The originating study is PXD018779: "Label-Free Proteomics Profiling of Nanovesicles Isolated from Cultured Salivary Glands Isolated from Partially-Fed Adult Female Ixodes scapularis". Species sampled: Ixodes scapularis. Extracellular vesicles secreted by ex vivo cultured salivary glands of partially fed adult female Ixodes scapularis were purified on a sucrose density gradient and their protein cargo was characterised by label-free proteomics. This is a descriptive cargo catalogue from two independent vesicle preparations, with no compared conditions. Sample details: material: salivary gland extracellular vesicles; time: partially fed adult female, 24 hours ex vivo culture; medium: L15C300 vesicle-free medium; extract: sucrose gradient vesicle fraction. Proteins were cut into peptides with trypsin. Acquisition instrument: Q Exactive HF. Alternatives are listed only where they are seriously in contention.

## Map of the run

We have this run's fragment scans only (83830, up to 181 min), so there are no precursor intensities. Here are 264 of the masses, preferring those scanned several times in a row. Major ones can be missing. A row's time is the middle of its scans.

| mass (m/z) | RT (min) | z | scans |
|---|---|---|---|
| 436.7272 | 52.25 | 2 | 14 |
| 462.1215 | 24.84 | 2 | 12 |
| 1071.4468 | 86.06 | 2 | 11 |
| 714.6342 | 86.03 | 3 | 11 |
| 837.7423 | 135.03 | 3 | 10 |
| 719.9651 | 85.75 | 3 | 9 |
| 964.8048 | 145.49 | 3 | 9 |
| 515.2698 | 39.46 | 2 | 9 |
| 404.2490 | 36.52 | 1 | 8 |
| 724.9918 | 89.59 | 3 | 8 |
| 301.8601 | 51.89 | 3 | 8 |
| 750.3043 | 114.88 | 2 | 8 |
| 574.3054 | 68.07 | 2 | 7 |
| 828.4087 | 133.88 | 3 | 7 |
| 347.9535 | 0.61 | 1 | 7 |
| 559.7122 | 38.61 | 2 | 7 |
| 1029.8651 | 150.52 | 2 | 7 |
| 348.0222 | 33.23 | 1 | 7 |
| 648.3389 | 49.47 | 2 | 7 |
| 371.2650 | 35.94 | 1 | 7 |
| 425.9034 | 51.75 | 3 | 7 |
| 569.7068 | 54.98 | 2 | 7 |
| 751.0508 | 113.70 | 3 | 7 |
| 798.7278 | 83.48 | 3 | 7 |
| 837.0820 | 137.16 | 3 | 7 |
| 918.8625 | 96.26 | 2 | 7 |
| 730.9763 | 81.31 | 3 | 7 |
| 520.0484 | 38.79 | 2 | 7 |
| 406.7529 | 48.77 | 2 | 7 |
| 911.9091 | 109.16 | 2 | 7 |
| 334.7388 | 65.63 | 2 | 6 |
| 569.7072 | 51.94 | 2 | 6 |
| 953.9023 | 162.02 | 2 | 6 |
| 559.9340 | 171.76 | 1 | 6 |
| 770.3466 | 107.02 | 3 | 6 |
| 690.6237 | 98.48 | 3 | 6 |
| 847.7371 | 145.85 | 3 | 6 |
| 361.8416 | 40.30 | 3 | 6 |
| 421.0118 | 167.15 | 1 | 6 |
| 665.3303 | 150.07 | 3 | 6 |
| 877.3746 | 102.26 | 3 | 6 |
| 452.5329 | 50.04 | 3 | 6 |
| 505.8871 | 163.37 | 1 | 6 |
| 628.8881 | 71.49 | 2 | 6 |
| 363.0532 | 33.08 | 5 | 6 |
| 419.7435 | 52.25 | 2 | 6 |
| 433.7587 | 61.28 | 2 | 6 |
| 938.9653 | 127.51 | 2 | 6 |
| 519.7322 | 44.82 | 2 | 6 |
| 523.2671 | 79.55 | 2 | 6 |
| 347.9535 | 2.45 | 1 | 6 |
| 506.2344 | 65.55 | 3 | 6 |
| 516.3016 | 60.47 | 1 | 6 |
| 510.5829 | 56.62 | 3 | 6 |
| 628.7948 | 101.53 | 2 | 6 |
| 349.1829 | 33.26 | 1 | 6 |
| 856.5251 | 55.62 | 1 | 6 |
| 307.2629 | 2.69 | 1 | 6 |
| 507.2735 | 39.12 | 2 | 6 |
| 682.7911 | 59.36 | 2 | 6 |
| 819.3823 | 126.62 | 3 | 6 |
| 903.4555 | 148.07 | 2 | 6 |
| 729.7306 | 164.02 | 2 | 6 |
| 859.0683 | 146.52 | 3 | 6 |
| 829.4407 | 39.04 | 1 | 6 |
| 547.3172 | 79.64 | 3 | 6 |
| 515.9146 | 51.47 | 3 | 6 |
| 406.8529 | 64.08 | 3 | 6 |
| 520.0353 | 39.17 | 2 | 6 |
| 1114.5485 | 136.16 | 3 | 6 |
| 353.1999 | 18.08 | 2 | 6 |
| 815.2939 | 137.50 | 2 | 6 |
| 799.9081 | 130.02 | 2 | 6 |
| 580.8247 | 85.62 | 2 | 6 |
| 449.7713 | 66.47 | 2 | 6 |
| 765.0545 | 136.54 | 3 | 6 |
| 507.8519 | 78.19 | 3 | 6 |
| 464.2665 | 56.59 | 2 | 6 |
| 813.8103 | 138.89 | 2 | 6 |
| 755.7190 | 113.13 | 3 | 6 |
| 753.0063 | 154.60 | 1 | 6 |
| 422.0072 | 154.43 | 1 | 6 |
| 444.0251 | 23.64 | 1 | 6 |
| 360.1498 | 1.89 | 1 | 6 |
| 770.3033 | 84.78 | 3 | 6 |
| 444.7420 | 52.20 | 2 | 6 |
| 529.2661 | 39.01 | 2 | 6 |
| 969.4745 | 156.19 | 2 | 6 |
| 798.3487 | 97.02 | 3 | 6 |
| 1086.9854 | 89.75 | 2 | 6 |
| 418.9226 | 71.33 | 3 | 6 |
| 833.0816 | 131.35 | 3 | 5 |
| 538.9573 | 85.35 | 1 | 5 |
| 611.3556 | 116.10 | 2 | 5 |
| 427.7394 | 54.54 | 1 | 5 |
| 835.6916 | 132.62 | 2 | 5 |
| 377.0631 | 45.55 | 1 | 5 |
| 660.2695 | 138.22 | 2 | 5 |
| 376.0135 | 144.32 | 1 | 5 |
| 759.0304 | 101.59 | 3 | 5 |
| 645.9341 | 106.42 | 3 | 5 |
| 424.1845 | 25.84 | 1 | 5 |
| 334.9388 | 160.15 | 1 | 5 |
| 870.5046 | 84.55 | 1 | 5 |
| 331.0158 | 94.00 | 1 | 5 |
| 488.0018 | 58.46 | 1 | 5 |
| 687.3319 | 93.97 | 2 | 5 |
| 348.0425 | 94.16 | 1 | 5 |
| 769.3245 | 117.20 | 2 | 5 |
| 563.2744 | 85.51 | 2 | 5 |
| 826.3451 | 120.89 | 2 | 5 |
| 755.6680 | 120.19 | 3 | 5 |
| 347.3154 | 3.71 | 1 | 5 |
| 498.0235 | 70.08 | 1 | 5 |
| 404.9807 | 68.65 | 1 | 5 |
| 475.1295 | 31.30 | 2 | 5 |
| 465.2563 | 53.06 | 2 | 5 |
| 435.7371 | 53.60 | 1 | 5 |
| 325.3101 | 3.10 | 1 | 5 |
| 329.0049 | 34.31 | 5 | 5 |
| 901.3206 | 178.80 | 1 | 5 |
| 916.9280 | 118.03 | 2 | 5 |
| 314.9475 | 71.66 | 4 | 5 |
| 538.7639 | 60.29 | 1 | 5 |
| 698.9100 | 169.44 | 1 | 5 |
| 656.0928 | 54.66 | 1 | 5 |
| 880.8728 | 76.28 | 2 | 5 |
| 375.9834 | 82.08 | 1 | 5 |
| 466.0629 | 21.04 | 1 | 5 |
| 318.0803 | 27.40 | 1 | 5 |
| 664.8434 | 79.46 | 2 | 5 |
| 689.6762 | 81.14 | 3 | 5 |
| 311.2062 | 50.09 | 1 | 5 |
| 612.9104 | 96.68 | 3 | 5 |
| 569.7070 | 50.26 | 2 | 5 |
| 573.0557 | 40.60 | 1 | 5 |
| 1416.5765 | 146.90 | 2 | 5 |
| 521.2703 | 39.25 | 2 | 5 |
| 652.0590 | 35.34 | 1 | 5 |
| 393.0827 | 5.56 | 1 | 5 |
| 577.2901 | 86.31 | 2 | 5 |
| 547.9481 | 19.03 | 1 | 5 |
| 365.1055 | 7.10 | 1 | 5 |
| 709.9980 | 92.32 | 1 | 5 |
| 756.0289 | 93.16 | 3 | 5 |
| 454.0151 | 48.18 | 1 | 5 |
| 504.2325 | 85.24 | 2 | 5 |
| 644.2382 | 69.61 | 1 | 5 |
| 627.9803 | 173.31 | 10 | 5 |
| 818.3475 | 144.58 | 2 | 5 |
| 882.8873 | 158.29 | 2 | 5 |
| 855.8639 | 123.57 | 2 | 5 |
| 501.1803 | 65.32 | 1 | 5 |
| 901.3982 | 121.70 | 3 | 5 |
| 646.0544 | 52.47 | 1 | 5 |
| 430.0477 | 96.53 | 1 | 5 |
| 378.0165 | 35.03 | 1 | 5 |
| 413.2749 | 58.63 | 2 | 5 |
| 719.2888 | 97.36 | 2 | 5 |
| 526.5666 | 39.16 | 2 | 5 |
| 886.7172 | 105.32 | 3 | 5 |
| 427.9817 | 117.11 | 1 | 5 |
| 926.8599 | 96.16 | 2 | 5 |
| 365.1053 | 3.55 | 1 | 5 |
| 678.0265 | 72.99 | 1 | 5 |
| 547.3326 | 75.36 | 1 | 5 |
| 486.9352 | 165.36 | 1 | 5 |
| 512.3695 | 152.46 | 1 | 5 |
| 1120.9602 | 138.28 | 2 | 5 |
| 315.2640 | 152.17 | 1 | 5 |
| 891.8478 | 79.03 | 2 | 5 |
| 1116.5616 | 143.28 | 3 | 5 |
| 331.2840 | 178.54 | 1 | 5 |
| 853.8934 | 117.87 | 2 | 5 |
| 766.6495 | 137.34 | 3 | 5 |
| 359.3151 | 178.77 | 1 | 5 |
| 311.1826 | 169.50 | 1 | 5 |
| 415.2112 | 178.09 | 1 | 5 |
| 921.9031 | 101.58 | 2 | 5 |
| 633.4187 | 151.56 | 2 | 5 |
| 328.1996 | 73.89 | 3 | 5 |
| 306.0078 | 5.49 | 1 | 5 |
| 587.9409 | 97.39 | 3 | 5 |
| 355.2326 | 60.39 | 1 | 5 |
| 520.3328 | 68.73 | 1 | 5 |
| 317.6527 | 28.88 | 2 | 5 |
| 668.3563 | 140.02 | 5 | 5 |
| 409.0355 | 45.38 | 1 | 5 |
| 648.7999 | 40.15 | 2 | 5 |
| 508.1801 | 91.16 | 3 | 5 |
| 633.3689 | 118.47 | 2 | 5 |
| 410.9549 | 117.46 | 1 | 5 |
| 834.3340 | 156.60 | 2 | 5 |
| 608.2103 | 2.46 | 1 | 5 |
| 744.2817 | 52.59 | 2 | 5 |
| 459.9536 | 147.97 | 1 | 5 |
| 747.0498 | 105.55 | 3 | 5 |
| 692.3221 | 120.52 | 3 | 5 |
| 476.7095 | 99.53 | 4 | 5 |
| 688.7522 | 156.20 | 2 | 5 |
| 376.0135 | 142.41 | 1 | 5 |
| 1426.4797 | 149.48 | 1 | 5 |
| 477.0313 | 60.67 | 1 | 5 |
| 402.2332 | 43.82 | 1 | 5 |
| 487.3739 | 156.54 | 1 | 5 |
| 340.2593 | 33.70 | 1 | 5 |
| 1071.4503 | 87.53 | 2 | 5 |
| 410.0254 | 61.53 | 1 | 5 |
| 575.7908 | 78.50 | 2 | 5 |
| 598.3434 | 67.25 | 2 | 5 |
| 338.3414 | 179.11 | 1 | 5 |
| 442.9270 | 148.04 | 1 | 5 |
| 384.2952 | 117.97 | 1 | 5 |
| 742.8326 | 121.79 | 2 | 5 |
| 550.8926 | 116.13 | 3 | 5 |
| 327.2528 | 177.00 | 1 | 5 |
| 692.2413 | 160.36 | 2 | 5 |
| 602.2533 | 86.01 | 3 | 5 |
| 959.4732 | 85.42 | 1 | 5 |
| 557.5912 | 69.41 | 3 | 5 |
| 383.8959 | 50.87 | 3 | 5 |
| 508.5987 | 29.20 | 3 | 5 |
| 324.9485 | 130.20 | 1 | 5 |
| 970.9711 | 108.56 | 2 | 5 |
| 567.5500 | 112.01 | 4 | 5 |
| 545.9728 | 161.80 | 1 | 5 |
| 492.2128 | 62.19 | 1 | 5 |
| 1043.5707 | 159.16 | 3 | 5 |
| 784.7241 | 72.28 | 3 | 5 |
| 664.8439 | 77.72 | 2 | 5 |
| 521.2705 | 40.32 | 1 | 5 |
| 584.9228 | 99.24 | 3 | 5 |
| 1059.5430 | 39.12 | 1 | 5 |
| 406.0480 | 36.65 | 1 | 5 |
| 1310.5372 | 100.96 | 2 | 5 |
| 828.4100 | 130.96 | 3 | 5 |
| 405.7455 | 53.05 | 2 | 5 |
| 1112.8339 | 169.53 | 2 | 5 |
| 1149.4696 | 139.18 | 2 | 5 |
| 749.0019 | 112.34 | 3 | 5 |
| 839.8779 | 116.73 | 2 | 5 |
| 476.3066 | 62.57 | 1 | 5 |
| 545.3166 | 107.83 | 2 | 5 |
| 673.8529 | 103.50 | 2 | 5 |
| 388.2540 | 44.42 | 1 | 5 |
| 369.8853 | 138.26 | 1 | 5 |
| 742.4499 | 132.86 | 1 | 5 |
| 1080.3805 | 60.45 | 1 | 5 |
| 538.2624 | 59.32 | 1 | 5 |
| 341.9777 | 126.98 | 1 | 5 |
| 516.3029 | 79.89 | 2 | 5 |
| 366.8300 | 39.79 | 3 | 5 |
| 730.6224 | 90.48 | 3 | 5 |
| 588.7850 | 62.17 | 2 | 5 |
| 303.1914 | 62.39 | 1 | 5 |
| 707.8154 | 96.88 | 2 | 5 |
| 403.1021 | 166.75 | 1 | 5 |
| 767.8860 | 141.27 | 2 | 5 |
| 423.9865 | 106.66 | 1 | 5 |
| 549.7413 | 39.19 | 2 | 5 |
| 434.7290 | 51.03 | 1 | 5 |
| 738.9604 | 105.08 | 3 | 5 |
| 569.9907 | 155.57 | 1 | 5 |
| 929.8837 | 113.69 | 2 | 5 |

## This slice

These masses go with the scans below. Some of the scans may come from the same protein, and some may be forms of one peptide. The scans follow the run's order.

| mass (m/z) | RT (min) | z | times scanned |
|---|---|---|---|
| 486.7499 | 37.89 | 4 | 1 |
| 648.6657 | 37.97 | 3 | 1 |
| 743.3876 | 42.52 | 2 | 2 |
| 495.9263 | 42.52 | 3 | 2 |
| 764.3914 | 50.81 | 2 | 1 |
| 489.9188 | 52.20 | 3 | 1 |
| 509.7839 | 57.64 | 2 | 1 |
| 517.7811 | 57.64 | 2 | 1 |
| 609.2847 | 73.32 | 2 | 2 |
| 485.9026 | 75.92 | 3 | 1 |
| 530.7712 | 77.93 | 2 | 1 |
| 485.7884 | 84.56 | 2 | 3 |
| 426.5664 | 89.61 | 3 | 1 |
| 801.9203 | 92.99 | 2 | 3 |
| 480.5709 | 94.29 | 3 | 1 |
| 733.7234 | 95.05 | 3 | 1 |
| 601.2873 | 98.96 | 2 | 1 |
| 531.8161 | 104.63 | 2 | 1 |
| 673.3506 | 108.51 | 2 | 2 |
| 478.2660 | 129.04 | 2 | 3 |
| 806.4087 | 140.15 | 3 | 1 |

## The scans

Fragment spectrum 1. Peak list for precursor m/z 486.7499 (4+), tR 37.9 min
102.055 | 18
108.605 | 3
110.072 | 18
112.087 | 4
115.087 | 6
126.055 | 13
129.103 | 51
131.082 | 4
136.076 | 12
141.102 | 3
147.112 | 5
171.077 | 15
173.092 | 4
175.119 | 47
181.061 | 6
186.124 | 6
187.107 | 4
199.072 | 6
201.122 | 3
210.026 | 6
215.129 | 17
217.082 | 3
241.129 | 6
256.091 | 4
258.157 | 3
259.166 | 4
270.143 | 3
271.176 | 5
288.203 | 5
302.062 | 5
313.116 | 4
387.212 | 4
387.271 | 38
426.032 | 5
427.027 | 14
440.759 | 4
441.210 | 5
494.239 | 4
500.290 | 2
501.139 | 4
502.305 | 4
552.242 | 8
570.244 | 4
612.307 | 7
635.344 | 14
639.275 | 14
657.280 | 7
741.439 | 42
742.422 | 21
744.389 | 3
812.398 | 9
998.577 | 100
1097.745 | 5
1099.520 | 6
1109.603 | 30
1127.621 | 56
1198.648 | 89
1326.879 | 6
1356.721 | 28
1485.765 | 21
Marked peaks: 175.119: y1 +R, 288.203: y2 +I, 387.271: y3 +V, 502.305: y4 +D, 998.577: y9, 1127.621: y10 +E, 1198.648: y11 +A, 635.344: y12++ +A, 1356.721: y13 +S, 1485.765: y14 +E, 217.082: b2 +ES, 271.176: y2-NH3, 440.759: y8-NH3++, 1109.603: y10-H2O, 199.072: b2-H2O, 256.091: b3-H2O, 313.116: b4-H2O, 441.210: b5-H2O, 570.244: b6-H2O, 657.280: b7-H2O, 102.055: a1, 186.124: int(GK), 258.157: int(TR), 112.087: immonium R-NH3
Rank 1: ESGGKESAAETRPAADVIR
How sure: confident, 99%

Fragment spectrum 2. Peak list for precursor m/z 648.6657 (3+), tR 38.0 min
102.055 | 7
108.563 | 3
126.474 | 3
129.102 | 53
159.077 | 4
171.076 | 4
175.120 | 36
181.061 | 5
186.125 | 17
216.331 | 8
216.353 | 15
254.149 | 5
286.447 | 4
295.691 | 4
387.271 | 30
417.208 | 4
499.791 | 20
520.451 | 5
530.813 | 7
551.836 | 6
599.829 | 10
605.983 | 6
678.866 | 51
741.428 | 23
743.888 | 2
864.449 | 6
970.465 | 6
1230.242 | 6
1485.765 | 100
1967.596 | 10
The same neutral mass as scan 1, at another charge and at about the same time. The peaks in common include scan 1's y1, y3 and y14.
Marked peaks: 175.120: y1 +R, 387.271: y3 +VI, 741.428: y7, 499.791: y9++ +TR, 599.829: y11++ +AE, 678.866: y13++ +SA, 1485.765: y14 +E, 864.449: y17++ +GGK, 102.055: a1, 159.077: int(SA), 186.125: int(GK)
Rank 1: ESGGKESAAETRPAADVIR
How sure: fairly confident, 90%

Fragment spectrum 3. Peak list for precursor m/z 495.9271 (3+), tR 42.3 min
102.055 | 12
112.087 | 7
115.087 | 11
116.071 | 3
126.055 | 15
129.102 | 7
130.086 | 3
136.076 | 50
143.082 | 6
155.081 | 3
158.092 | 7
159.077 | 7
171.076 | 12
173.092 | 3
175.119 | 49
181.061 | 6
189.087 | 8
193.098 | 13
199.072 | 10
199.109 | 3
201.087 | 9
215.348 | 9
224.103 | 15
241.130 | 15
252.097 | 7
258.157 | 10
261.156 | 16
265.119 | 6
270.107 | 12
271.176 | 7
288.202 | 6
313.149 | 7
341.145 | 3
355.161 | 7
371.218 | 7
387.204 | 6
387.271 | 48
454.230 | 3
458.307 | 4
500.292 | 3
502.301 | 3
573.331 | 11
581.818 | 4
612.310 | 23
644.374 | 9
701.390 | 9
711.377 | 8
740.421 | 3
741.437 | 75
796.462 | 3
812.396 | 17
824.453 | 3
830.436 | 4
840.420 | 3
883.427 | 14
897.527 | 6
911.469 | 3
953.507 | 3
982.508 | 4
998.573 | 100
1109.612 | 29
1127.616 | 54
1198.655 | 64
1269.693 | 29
Against scan 1, this peptide measures about 458.21 Da lighter. The peaks in common include that scan's y1, y2, y3, y4, y9, y10 and y11.
Marked peaks: 175.119: y1 +R, 288.202: y2 +I, 387.271: y3 +V, 502.301: y4 +D, 573.331: y5 +A, 644.374: y6 +A, 371.218: y7++ +P, 897.527: y8 +R, 998.573: y9 +T, 1127.616: y10 +E, 1198.655: y11 +A, 1269.693: y12 +A, 158.092: y1-NH3, 271.176: y2-NH3, 1109.612: y10-H2O, 199.072: b2-H2O, 270.107: b3-H2O, 341.145: b4-H2O, 102.055: a1, 189.087: a2, 115.087: int(AA-CO), 143.082: int(AA), 159.077: int(SA), 173.092: int(AE-CO), 201.087: int(AE), 258.157: int(TR), 355.161: int(PAAD), 454.230: int(PAADV), 112.087: immonium R-NH3
Rank 1: ESAAETRPAADVIR
How sure: confident, 99%

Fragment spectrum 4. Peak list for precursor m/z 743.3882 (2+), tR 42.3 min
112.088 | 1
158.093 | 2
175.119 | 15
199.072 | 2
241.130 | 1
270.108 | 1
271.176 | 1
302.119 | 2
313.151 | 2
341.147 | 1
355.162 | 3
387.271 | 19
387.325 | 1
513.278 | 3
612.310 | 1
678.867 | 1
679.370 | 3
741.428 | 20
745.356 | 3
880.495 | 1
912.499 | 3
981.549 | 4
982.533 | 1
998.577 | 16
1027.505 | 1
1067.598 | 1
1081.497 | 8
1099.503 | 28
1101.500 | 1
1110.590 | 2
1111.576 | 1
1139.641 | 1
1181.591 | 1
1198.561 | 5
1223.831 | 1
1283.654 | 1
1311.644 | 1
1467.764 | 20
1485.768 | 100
The same neutral mass as scan 3, at another charge and at about the same time. Recurring here: scan 3's y1, y3 and y9.
Marked peaks: 175.119: y1 +R, 387.271: y3 +VI, 741.428: y7, 998.577: y9 +TR, 678.867: y13++, 745.356: b7, 1099.503: b11, 1198.561: b12 +V, 1311.644: b13 +I, 158.093: y1-NH3, 271.176: y2-NH3, 880.495: y8-NH3, 981.549: y9-NH3, 1110.590: y10-NH3, 199.072: b2-H2O, 270.108: b3-H2O, 341.147: b4-H2O, 1081.497: b11-H2O, 1283.654: a13, 1485.768: precursor, 355.162: int(PAAD), 112.088: immonium R-NH3
Rank 1: ESAAETRPAADVIR
How sure: fairly confident, 90%

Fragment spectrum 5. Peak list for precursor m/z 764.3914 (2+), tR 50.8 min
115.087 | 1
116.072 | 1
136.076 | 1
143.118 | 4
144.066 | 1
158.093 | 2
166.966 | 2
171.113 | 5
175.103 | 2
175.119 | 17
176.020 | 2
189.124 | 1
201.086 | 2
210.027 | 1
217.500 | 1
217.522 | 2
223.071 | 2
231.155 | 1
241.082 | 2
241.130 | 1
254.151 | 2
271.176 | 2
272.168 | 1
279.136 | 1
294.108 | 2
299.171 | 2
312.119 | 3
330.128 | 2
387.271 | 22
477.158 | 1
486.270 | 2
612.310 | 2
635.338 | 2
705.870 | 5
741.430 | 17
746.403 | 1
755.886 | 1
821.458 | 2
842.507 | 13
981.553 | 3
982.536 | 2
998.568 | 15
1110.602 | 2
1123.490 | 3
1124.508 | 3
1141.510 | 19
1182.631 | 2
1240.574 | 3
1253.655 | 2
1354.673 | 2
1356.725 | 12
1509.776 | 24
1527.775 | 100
Relative to scan 4, the neutral mass is about 42.01 Da heavier. Shared peaks include that scan's y1, y3, y7 and y9. Shifted by that mass: that scan's b11 to 1141.510, b12 to 1240.574.
Marked peaks: 175.119: y1 +R, 387.271: y3 +VI, 741.430: y7, 998.568: y9 +TR, 635.338: y12++ +AAE, 1356.725: y13 +S, 330.128: b3 +[Acetyl]-ESA, 1141.510: b11, 1240.574: b12 +V, 158.093: y1-NH3, 271.176: y2-NH3, 981.553: y9-NH3, 1110.602: y10-NH3, 241.082: b2-H2O, 312.119: b3-H2O, 1123.490: b11-H2O, 144.066: a1, 755.886: precursor-NH3++, 1527.775: precursor
Rank 1: [Acetyl]-ESAAETRPAADVIR
How sure: fairly confident, 85%

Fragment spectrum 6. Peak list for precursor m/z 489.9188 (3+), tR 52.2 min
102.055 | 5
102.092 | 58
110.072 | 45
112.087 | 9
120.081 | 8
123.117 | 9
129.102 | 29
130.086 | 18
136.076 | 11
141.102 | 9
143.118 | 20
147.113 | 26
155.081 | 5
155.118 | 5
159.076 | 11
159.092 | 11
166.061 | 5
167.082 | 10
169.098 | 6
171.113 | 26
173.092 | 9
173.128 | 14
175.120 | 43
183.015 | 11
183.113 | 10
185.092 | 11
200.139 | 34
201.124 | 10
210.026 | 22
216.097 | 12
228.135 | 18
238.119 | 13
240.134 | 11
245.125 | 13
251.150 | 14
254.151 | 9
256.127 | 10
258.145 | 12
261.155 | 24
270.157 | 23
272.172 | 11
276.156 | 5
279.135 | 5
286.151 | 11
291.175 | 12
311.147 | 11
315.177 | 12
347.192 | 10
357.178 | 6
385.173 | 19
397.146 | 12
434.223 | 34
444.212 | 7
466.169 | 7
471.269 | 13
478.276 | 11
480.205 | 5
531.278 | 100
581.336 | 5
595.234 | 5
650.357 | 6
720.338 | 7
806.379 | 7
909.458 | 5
Marked peaks: 147.113: y1 +K, 276.156: y2 +E, 347.192: y3 +A, 434.223: y4 +S, 531.278: y5 +P, 228.135: b2 +NI, 478.276: b4 +IH, 129.102: y1-H2O, 130.086: y1-NH3, 258.145: y2-H2O, 720.338: b7-NH3, 806.379: b8-H2O, 200.139: a2, 238.119: int(PSA-H2O), 256.127: int(PSA), 385.173: int(PSAE), 397.146: int(HGSD), 102.055: immonium E, 110.072: immonium H
Rank 1: NIIHGSDSLPSAEK
How sure: confident, 99%

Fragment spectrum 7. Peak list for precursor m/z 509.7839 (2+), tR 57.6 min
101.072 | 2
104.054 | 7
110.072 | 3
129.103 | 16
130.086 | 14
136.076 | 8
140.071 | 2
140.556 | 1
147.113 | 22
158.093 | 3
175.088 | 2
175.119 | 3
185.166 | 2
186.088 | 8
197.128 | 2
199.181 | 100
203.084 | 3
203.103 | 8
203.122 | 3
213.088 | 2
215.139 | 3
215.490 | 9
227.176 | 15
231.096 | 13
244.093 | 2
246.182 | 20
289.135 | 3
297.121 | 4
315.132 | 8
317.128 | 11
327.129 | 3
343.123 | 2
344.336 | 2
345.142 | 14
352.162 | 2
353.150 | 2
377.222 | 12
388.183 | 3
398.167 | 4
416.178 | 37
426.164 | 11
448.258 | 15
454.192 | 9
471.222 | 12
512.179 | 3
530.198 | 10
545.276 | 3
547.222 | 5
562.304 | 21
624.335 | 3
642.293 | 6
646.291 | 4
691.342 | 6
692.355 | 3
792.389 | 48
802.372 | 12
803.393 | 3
Marked peaks: 147.113: y1 +K, 246.182: y2 +V, 377.222: y3 +M, 448.258: y4 +A, 562.304: y5 +N, 691.342: y6 +E, 792.389: y7 +T, 227.176: b2 +LL, 129.103: y1-H2O, 130.086: y1-NH3, 545.276: y5-NH3, 388.183: y7-NH3++, 624.335: b6-H2O, 199.181: a2, 158.093: int(NA-CO), 186.088: int(NA), 197.128: int(LT-H2O), 203.084: int(AM), 203.103: int(TE-CO), 213.088: int(TE-H2O), 215.139: int(LT), 231.096: int(TE), 244.093: int(EN), 297.121: int(ENA-H2O), 315.132: int(ENA), 317.128: int(NAM), 327.129: int(TEN-H2O), 345.142: int(TEN), 416.178: int(TENA), 104.054: immonium M
Rank 1: LLTENAMVK
How sure: confident, 99%

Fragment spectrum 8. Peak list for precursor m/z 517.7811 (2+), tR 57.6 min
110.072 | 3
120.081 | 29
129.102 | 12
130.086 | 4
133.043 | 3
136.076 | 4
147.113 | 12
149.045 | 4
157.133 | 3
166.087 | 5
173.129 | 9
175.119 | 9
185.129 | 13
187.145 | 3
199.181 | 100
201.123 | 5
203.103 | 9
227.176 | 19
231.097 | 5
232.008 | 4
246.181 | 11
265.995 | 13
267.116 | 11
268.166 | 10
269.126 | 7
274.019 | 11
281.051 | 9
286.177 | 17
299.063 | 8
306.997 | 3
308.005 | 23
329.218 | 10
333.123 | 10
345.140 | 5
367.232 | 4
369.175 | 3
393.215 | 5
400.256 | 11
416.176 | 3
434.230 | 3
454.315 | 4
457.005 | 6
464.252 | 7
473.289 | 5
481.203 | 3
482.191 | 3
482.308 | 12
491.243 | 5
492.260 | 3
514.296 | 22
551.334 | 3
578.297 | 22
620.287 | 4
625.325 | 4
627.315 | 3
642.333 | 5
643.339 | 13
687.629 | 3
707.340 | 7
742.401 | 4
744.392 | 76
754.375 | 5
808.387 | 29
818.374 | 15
Relative to scan 7, this peptide measures about 15.99 Da heavier. Recurring here: scan 7's b2, y1 and y2. Shifted by that mass: that scan's y3 to 393.215, y4 to 464.252, y5 to 578.297, y6 to 707.340, y7 to 808.387.
Marked peaks: 147.113: y1 +K, 246.181: y2 +V, 393.215: y3 +M[Oxidation], 464.252: y4 +A, 578.297: y5 +N, 707.340: y6 +E, 808.387: y7 +T, 227.176: b2 +LL, 129.102: y1-H2O, 130.086: y1-NH3, 329.218: y3-CH4SO, 400.256: y4-CH4SO, 514.296: y5-CH4SO, 643.339: y6-CH4SO, 744.392: y7-CH4SO, 625.325: b6-NH3, 199.181: a2, 333.123: int(NAM[Oxidation]), 345.140: int(TEN), 416.176: int(TENA)
Rank 1: LLTENAM[Oxidation]VK
How sure: confident, 99%

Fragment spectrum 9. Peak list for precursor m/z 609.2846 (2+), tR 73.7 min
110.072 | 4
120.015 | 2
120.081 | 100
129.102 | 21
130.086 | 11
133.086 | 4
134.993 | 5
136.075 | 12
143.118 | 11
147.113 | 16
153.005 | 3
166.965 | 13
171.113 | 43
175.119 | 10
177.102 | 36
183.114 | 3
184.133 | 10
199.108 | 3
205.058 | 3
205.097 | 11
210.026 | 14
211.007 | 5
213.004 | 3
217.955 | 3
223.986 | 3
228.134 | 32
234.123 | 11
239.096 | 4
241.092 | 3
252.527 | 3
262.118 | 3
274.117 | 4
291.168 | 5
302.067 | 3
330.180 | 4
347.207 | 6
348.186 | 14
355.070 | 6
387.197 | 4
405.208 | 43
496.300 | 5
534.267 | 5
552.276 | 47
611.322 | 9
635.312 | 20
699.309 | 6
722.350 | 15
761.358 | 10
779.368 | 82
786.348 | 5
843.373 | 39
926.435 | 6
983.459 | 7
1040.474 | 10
Marked peaks: 147.113: y1 +K, 291.168: y3 +GS, 348.186: y4 +G, 405.208: y5 +G, 552.276: y6 +F, 699.309: y7 +M[Oxidation], 786.348: y8 +S, 843.373: y9 +G, 171.113: b2 +LG, 228.134: b3 +G, 129.102: y1-H2O, 130.086: y1-NH3, 330.180: y4-H2O, 387.197: y5-H2O, 534.267: y6-H2O, 635.312: y7-CH4SO, 722.350: y8-CH4SO, 779.368: y9-CH4SO, 926.435: y10-CH4SO, 983.459: y11-CH4SO, 1040.474: y12-CH4SO, 143.118: a2, 177.102: int(GF-CO), 205.097: int(GF), 262.118: int(GGF), 120.081: immonium F
Rank 1: LGGFGSM[Oxidation]FGGGSK
How sure: confident, 99%

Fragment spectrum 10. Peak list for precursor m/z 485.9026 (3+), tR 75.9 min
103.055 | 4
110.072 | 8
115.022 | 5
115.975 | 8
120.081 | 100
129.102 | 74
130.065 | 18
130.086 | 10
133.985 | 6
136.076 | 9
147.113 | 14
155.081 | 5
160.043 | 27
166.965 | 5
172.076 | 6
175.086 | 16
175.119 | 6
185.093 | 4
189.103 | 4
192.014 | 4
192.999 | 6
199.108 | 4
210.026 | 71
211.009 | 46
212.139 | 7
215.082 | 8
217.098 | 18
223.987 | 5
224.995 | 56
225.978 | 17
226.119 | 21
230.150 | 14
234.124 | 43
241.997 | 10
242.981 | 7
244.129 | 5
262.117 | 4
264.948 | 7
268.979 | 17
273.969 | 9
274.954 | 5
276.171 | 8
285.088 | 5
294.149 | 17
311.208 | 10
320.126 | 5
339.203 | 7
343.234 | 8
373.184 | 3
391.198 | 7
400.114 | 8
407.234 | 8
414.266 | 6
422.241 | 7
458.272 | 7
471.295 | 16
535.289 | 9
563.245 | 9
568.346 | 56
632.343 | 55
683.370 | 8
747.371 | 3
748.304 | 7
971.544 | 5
Marked peaks: 147.113: y1 +K, 294.149: y2 +M[Oxidation], 407.234: y3 +L, 535.289: y5 +GA, 632.343: y6 +P, 747.371: y7 +D, 262.117: b2 +NF, 129.102: y1-H2O, 130.086: y1-NH3, 230.150: y2-CH4SO, 343.234: y3-CH4SO, 471.295: y5-CH4SO, 568.346: y6-CH4SO, 683.370: y7-CH4SO, 234.124: a2, 226.119: int(PGA), 320.126: int(FGD), 339.203: int(PGAL), 391.198: int(DFK), 120.081: immonium F
Rank 1: NFGDFKDPGALM[Oxidation]K
How sure: confident, 99%

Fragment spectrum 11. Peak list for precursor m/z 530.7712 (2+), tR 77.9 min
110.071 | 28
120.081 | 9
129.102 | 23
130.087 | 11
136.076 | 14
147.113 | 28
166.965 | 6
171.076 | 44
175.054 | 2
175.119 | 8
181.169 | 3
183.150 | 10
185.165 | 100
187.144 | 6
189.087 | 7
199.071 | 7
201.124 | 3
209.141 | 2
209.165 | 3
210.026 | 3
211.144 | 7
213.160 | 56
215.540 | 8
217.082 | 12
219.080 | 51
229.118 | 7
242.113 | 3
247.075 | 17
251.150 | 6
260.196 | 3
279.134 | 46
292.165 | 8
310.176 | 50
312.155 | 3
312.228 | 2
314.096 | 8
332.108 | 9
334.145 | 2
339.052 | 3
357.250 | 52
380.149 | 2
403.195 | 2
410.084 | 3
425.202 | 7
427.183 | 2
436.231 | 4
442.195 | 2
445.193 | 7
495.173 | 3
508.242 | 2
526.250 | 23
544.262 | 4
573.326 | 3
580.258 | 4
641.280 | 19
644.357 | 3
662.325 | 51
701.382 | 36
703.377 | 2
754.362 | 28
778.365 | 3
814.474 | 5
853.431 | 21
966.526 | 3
Marked peaks: 147.113: y1 +K, 260.196: y2 +L, 357.250: y3 +P, 573.326: y5 +TD, 644.357: y6 +A, 701.382: y7 +G, 814.474: y8 +I, 247.075: b2 +DM, 129.102: y1-H2O, 130.087: y1-NH3, 219.080: a2
Rank 1: DMIGATDPLK
How sure: confident, 99%

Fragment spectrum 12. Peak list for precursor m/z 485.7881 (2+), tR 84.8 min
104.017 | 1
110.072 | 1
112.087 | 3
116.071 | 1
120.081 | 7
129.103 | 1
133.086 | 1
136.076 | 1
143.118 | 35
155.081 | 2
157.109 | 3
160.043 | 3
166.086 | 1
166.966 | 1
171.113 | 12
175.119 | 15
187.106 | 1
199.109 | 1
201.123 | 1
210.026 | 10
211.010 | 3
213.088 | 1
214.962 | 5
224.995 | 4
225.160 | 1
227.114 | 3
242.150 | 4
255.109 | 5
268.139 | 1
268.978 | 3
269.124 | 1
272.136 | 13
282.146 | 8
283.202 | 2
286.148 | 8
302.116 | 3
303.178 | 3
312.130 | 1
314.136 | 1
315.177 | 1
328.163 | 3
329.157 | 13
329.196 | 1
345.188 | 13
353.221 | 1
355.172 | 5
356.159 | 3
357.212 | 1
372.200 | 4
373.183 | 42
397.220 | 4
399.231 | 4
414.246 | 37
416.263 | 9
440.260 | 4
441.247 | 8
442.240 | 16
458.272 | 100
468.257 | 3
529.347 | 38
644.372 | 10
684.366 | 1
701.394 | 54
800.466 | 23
Marked peaks: 175.119: y1 +R, 303.178: y2 +Q, 416.263: y3 +I, 529.347: y4 +I, 644.372: y5 +D, 701.394: y6 +G, 800.466: y7 +V, 171.113: b2 +GL, 157.109: y1-H2O, 399.231: y3-NH3, 684.366: y6-NH3, 143.118: a2, 112.087: immonium R-NH3
Rank 1: GLVGDIIQR
How sure: confident, 99%

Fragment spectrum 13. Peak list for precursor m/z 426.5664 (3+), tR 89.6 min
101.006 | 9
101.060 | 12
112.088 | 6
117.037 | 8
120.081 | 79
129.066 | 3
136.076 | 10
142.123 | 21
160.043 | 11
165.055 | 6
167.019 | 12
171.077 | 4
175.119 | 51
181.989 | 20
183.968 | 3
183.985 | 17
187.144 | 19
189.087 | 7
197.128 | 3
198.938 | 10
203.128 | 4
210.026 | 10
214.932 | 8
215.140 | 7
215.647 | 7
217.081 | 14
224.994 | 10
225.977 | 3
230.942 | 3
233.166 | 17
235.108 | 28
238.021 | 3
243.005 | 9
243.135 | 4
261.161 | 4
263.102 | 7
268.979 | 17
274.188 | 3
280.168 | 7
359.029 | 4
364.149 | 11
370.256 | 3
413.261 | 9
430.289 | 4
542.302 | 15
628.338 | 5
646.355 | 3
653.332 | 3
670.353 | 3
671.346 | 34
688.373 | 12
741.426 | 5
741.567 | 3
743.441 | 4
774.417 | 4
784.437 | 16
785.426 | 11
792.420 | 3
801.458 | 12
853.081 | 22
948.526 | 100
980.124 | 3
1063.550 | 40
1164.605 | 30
Marked peaks: 175.119: y1 +R, 430.289: y3 +VR, 215.647: y3++, 280.168: y4++ +E, 688.373: y5 +E, 801.458: y6 +L, 948.526: y7 +F, 1063.550: y8 +D, 1164.605: y9 +T, 215.140: b2 +IT, 413.261: y3-NH3, 542.302: y4-NH3, 671.346: y5-NH3, 784.437: y6-NH3, 197.128: b2-H2O, 187.144: a2, 189.087: int(TD-CO), 217.081: int(TD), 233.166: int(FL-CO), 235.108: int(DF-CO), 243.135: int(LE), 261.161: int(FL), 263.102: int(DF), 364.149: int(TDF), 112.088: immonium R-NH3, 120.081: immonium F
Rank 1: ITDFLEEVRR
How sure: confident, 99%

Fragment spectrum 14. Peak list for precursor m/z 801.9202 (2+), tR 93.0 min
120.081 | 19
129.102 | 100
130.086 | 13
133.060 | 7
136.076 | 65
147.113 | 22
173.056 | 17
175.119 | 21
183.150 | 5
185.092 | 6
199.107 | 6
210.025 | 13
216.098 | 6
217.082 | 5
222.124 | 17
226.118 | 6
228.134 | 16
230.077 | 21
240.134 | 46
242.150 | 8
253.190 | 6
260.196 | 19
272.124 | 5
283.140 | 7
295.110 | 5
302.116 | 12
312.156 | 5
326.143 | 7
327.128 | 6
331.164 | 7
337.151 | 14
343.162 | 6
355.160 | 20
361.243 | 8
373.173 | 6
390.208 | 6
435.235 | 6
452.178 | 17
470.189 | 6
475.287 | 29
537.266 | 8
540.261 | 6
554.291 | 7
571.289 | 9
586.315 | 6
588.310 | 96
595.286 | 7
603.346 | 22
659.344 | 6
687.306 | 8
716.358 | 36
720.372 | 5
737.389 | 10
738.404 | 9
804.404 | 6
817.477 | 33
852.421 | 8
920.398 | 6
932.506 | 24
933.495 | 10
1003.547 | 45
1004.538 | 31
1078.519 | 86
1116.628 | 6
Marked peaks: 147.113: y1 +K, 260.196: y2 +L, 361.243: y3 +T, 475.287: y4 +N, 603.346: y5 +Q, 817.477: y7 +TI, 932.506: y8 +D, 1003.547: y9 +A, 1116.628: y10 +L, 737.389: y13++ +KDN, 373.173: b3 +EKD, 129.102: y1-H2O, 130.086: y1-NH3, 586.315: y5-NH3, 240.134: b2-H2O, 355.160: b3-H2O, 470.189: b4-NH3, 343.162: int(DNL)
Rank 1: EKDNLADTIQNTLK
How sure: confident, 99%

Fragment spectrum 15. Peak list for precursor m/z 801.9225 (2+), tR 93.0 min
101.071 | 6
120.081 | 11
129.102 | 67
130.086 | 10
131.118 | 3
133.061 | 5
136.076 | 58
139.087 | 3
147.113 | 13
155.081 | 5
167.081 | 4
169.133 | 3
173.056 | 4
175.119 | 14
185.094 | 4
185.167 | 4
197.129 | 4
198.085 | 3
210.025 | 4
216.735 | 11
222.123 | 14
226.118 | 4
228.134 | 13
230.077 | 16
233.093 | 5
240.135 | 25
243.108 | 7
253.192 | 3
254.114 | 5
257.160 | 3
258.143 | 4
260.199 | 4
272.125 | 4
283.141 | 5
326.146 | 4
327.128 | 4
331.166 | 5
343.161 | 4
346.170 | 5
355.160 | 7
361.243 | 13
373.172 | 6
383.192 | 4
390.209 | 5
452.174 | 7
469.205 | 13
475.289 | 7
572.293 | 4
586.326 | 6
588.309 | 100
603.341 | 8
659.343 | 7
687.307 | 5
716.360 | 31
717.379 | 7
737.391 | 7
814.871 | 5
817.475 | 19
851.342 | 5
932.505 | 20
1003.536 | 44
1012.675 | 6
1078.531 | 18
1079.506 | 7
The same precursor as scan 14 and at about the same time. Recurring here: scan 14's y2, y3, y4, y5, y7, y8, y9 and y13++.
Marked peaks: 147.113: y1 +K, 260.199: y2 +L, 361.243: y3 +T, 475.289: y4 +N, 603.341: y5 +Q, 817.475: y7 +TI, 932.505: y8 +D, 1003.536: y9 +A, 737.391: y13++, 258.143: b2 +EK, 373.172: b3 +D, 129.102: y1-H2O, 130.086: y1-NH3, 586.326: y5-NH3, 240.135: b2-H2O, 355.160: b3-H2O, 469.205: b4-H2O, 343.161: int(DNL), 101.071: immonium Q
Rank 1: EKDNLADTIQNTLK
How sure: confident, 99%

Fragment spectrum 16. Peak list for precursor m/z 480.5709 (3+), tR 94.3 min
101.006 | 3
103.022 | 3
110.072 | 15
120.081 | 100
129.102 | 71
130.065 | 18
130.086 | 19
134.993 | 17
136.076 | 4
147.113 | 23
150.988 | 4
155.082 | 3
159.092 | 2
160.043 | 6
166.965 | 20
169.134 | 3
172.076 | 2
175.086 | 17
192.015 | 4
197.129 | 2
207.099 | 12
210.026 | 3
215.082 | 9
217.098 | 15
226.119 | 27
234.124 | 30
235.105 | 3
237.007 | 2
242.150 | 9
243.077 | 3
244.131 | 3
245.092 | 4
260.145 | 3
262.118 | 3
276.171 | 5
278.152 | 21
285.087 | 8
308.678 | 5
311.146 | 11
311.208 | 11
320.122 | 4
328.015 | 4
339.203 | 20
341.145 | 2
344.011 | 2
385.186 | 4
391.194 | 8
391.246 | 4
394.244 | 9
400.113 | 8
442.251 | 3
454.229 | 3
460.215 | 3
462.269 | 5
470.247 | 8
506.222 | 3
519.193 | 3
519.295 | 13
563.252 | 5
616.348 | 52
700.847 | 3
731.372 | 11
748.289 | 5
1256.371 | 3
Relative to scan 10, this peptide measures about 16.00 Da lighter. Recurring here: scan 10's b2 and y1. Moved by the same mass: that scan's y2 to 278.152, y5 to 519.295, y6 to 616.348, y7 to 731.372.
Marked peaks: 147.113: y1 +K, 278.152: y2 +M, 462.269: y4 +AL, 519.295: y5 +G, 616.348: y6 +P, 308.678: y6++, 731.372: y7 +D, 262.118: b2 +NF, 129.102: y1-H2O, 130.086: y1-NH3, 260.145: y2-H2O, 245.092: b2-NH3, 234.124: a2, 155.082: int(PG), 226.119: int(PGA), 242.150: int(GAL), 244.131: int(KD), 276.171: int(FK), 320.122: int(FGD), 339.203: int(PGAL), 341.145: int(DPGA), 391.194: int(DFK), 506.222: int(DFKD), 120.081: immonium F
Rank 1: NFGDFKDPGALMK
How sure: confident, 99%

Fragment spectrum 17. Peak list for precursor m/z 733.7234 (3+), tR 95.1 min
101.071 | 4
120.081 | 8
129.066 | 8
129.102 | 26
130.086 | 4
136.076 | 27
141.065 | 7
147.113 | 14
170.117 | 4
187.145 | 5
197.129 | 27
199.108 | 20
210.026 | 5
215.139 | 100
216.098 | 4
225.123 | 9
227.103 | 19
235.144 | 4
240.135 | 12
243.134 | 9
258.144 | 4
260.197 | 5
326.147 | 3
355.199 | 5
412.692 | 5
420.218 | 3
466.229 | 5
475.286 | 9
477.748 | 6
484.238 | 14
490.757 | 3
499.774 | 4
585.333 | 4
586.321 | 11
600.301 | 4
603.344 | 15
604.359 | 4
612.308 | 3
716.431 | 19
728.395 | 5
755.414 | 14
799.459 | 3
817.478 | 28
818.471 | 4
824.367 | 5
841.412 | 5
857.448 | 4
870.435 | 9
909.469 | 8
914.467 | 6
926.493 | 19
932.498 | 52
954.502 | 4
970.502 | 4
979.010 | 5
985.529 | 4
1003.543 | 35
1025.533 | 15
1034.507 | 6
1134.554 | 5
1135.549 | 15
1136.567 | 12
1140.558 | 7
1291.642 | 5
Relative to scan 15, this peptide measures about 596.32 Da heavier. Shared peaks include that scan's y1, y2, y4, y5, y7, y8 and y9.
Marked peaks: 147.113: y1 +K, 260.197: y2 +L, 475.286: y4 +NT, 603.344: y5 +Q, 716.431: y6 +I, 817.478: y7 +T, 932.498: y8 +D, 1003.543: y9 +A, 979.010: y17++, 243.134: b2 +EL, 129.102: y1-H2O, 130.086: y1-NH3, 585.333: y5-H2O, 586.321: y5-NH3, 985.529: y9-H2O, 728.395: y13-H2O++, 857.448: y15-NH3++, 225.123: b2-H2O, 215.139: a2, 199.108: int(PE-CO), 216.098: int(NT), 227.103: int(PE), 240.135: int(EK-H2O), 258.144: int(EK), 355.199: int(PEK), 484.238: int(PEKE), 101.071: immonium Q
Rank 1: ELPEKEKDNLADTIQNTLK
How sure: confident, 99%

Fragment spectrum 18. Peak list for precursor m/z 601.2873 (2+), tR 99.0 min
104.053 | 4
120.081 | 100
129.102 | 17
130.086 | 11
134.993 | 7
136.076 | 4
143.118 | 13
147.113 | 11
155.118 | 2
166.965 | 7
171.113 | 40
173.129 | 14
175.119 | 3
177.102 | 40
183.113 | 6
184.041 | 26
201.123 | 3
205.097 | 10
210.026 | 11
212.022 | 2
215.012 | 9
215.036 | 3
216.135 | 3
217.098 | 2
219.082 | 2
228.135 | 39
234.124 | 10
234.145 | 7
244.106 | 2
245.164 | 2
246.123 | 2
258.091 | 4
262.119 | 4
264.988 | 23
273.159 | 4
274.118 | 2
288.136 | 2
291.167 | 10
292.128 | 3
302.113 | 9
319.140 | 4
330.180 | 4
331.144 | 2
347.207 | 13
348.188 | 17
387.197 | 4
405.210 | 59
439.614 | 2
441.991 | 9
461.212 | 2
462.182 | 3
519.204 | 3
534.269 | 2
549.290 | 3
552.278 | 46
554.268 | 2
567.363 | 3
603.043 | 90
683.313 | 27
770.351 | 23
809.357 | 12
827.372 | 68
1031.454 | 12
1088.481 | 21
Compared with scan 9, this peptide measures about 15.99 Da lighter. Shared peaks include that scan's b2, b3, y1, y3, y4, y5 and y6. Moved by the same mass: scan 9's y7 to 683.313, y8 to 770.351, y9 to 827.372.
Marked peaks: 147.113: y1 +K, 234.145: y2 +S, 291.167: y3 +G, 348.188: y4 +G, 405.210: y5 +G, 552.278: y6 +F, 683.313: y7 +M, 770.351: y8 +S, 827.372: y9 +G, 1031.454: y11 +GF, 1088.481: y12 +G, 171.113: b2 +LG, 228.135: b3 +G, 129.102: y1-H2O, 130.086: y1-NH3, 216.135: y2-H2O, 273.159: y3-H2O, 330.180: y4-H2O, 387.197: y5-H2O, 534.269: y6-H2O, 809.357: y9-H2O, 143.118: a2, 177.102: int(GF-CO), 205.097: int(GF), 219.082: int(SM), 262.119: int(GGF), 274.118: int(FGS-H2O), 292.128: int(FGS), 319.140: int(GGFG), 104.053: immonium M, 120.081: immonium F
Rank 1: LGGFGSMFGGGSK
How sure: confident, 99%

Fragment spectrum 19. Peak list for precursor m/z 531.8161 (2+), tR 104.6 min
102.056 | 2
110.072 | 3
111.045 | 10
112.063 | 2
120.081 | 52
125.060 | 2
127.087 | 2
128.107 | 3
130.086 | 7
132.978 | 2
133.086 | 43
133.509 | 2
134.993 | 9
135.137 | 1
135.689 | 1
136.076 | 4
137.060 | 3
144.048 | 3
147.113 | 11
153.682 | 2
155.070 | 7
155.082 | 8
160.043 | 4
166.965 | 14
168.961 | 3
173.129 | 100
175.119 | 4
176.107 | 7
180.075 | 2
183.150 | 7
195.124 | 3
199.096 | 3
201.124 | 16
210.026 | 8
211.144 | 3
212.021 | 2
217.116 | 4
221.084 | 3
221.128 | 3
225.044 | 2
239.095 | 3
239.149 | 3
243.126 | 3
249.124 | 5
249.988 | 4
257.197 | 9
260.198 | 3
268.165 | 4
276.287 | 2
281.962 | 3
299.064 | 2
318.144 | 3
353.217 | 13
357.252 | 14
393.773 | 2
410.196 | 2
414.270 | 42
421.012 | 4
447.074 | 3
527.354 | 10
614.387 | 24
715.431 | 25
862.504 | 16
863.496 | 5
Marked peaks: 147.113: y1 +K, 260.198: y2 +I, 357.252: y3 +P, 414.270: y4 +G, 527.354: y5 +I, 614.387: y6 +S, 715.431: y7 +T, 862.504: y8 +F, 201.124: b2 +SL, 130.086: y1-NH3, 173.129: a2, 127.087: int(GP-CO), 155.082: int(GP), 183.150: int(PI-CO), 211.144: int(PI), 221.128: int(FT-CO), 249.124: int(FT), 268.165: int(IGP), 120.081: immonium F
Rank 1: SLFTSIGPIK
How sure: fairly confident, 90%

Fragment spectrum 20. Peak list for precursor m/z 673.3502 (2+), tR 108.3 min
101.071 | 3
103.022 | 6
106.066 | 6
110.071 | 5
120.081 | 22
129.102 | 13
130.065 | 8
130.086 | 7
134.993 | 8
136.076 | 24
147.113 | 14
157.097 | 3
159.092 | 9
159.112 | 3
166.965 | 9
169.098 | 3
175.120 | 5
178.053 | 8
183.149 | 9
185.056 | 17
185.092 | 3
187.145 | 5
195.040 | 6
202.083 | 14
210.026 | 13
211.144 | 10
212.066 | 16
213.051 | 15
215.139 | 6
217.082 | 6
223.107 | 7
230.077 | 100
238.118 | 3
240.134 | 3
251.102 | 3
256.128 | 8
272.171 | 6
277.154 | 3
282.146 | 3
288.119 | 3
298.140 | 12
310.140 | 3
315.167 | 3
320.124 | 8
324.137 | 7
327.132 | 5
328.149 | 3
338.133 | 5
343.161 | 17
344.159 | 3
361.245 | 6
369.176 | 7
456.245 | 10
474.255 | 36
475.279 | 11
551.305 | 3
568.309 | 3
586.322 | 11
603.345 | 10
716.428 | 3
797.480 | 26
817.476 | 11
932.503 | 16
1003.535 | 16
Compared with scan 14, the neutral mass is about 257.14 Da lighter. Recurring here: that scan's y1, y3, y5, y7, y8 and y9.
Marked peaks: 147.113: y1 +K, 361.245: y3 +TL, 603.345: y5 +QN, 716.428: y6 +I, 817.476: y7 +T, 932.503: y8 +D, 1003.535: y9 +A, 230.077: b2 +DN, 343.161: b3 +L, 129.102: y1-H2O, 130.086: y1-NH3, 586.322: y5-NH3, 212.066: b2-H2O, 213.051: b2-NH3, 202.083: a2, 315.167: a3, 187.145: int(TI-CO), 215.139: int(TI), 217.082: int(DT), 288.119: int(ADT), 344.159: int(QNT), 101.071: immonium Q
Rank 1: DNLADTIQNTLK
How sure: confident, 99%

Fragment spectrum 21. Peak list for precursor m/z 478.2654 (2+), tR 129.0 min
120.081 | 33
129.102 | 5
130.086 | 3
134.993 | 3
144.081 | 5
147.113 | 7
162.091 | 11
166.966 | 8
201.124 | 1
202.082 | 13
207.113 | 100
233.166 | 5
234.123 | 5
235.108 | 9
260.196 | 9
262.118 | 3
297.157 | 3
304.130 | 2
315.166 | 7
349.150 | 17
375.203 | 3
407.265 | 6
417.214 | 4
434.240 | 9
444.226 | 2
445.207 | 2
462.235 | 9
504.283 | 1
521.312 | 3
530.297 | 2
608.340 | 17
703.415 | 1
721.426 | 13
Marked peaks: 147.113: y1 +K, 260.196: y2 +L, 407.265: y3 +F, 521.312: y4 +N, 608.340: y5 +S, 721.426: y6 +L, 235.108: b2 +SF, 129.102: y1-H2O, 130.086: y1-NH3, 504.283: y4-NH3, 703.415: y6-H2O, 417.214: b4-H2O, 207.113: a2, 201.124: int(LS), 202.082: int(SN), 234.123: int(NF-CO), 262.118: int(NF), 297.157: int(LSN-H2O), 315.166: int(LSN), 349.150: int(SNF), 375.203: int(NFL), 462.235: int(FLSN), 120.081: immonium F
Rank 1: SFLSNFLK
How sure: confident, 99%

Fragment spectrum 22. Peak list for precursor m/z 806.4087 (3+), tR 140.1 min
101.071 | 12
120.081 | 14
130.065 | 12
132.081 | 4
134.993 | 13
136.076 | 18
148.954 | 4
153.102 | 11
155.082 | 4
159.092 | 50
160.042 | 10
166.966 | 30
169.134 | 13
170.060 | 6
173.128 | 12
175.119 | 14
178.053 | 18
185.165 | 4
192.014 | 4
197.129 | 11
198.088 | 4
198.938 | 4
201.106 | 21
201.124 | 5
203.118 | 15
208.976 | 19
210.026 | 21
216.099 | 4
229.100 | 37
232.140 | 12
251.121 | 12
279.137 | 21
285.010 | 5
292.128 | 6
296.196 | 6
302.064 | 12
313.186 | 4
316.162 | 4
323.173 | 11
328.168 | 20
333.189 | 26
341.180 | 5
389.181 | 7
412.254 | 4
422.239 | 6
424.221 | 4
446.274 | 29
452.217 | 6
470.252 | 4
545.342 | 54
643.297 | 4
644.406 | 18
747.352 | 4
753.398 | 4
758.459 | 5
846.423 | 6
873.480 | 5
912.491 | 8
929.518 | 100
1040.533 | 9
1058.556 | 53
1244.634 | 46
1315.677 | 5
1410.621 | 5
Marked peaks: 175.119: y1 +R, 232.140: y2 +G, 333.189: y3 +T, 446.274: y4 +L, 545.342: y5 +V, 644.406: y6 +V, 758.459: y7 +N, 929.518: y9 +GN, 1058.556: y10 +E, 1244.634: y11 +W, 747.352: b7, 846.423: b8 +V, 316.162: y3-NH3, 912.491: y9-NH3, 1040.533: y10-H2O, 251.121: a2, 155.082: int(GP), 169.134: int(PV-CO), 197.129: int(PV), 198.088: int(QS-H2O), 201.106: int(PM-CO), 216.099: int(QS), 229.100: int(PM), 296.196: int(PVV), 313.186: int(NVV), 328.168: int(VPM), 341.180: int(SGPV), 643.297: int(PMVWE), 101.071: immonium Q, 120.081: immonium F, 159.092: immonium W
Rank 1: FMQSGPVVPMVWEGNNVVLTGR
How sure: confident, 99%

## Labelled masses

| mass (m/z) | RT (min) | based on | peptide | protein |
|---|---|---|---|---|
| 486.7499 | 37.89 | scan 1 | ESGGKESAAETRPAADVIR | Uncharacterized protein (B7Q4P0) |
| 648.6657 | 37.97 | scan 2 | ESGGKESAAETRPAADVIR | Uncharacterized protein (B7Q4P0) |
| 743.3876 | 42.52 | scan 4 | ESAAETRPAADVIR | Uncharacterized protein (B7Q4P0) |
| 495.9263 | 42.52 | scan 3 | ESAAETRPAADVIR | Uncharacterized protein (B7Q4P0) |
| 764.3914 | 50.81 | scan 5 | [Acetyl]-ESAAETRPAADVIR | Uncharacterized protein (B7Q4P0) |
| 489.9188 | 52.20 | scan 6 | NIIHGSDSLPSAEK | Nucleoside diphosphate kinase (A0A4D5S212) |
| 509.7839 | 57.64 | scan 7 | LLTENAMVK | Uncharacterized protein (B7Q4P0) |
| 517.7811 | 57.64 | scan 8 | LLTENAM[Oxidation]VK | Uncharacterized protein (B7Q4P0) |
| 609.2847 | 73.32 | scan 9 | LGGFGSM[Oxidation]FGGGSK | Uncharacterized protein (B7Q4P0) |
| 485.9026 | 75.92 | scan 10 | NFGDFKDPGALM[Oxidation]K | Uncharacterized protein (B7Q4P0) |
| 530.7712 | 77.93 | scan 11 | DMIGATDPLK | Nucleoside diphosphate kinase (A0A4D5S212) |
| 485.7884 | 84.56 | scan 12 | GLVGDIIQR | Nucleoside diphosphate kinase (A0A4D5S212) |
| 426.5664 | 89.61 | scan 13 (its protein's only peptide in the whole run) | ITDFLEEVRR | Secreted protein (B7QED9) (rests on one peptide) |
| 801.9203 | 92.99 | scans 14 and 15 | EKDNLADTIQNTLK | Uncharacterized protein (B7Q4P0) |
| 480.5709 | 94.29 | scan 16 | NFGDFKDPGALMK | Uncharacterized protein (B7Q4P0) |
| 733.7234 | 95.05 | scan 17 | ELPEKEKDNLADTIQNTLK | Uncharacterized protein (B7Q4P0) |
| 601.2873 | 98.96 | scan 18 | LGGFGSMFGGGSK | Uncharacterized protein (B7Q4P0) |
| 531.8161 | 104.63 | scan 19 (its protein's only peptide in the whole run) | SLFTSIGPIK | RNA-binding protein, putative (B7QFY7) (rests on one peptide) |
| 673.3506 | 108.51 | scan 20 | DNLADTIQNTLK | Uncharacterized protein (B7Q4P0) |
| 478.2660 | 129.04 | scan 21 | SFLSNFLK | Uncharacterized protein (B7Q4P0) |
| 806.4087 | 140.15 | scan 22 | FMQSGPVVPMVWEGNNVVLTGR | Nucleoside diphosphate kinase (A0A4D5S212) |

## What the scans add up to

- Scans 1, 2, 3, 4, 5, 7, 8, 9, 10, 14, 15, 16, 17, 18, 20 and 21: 9 peptides of Uncharacterized protein (8035856, B7Q4P0). These scans cover residues 51-63, 71-130 and 139-146 of its 152 residues.
- Scans 6, 11, 12 and 22: 4 peptides of Nucleoside diphosphate kinase (A0A4D5S212). These scans cover residues 64-72, 112-143 and 160-173 of its 197 residues.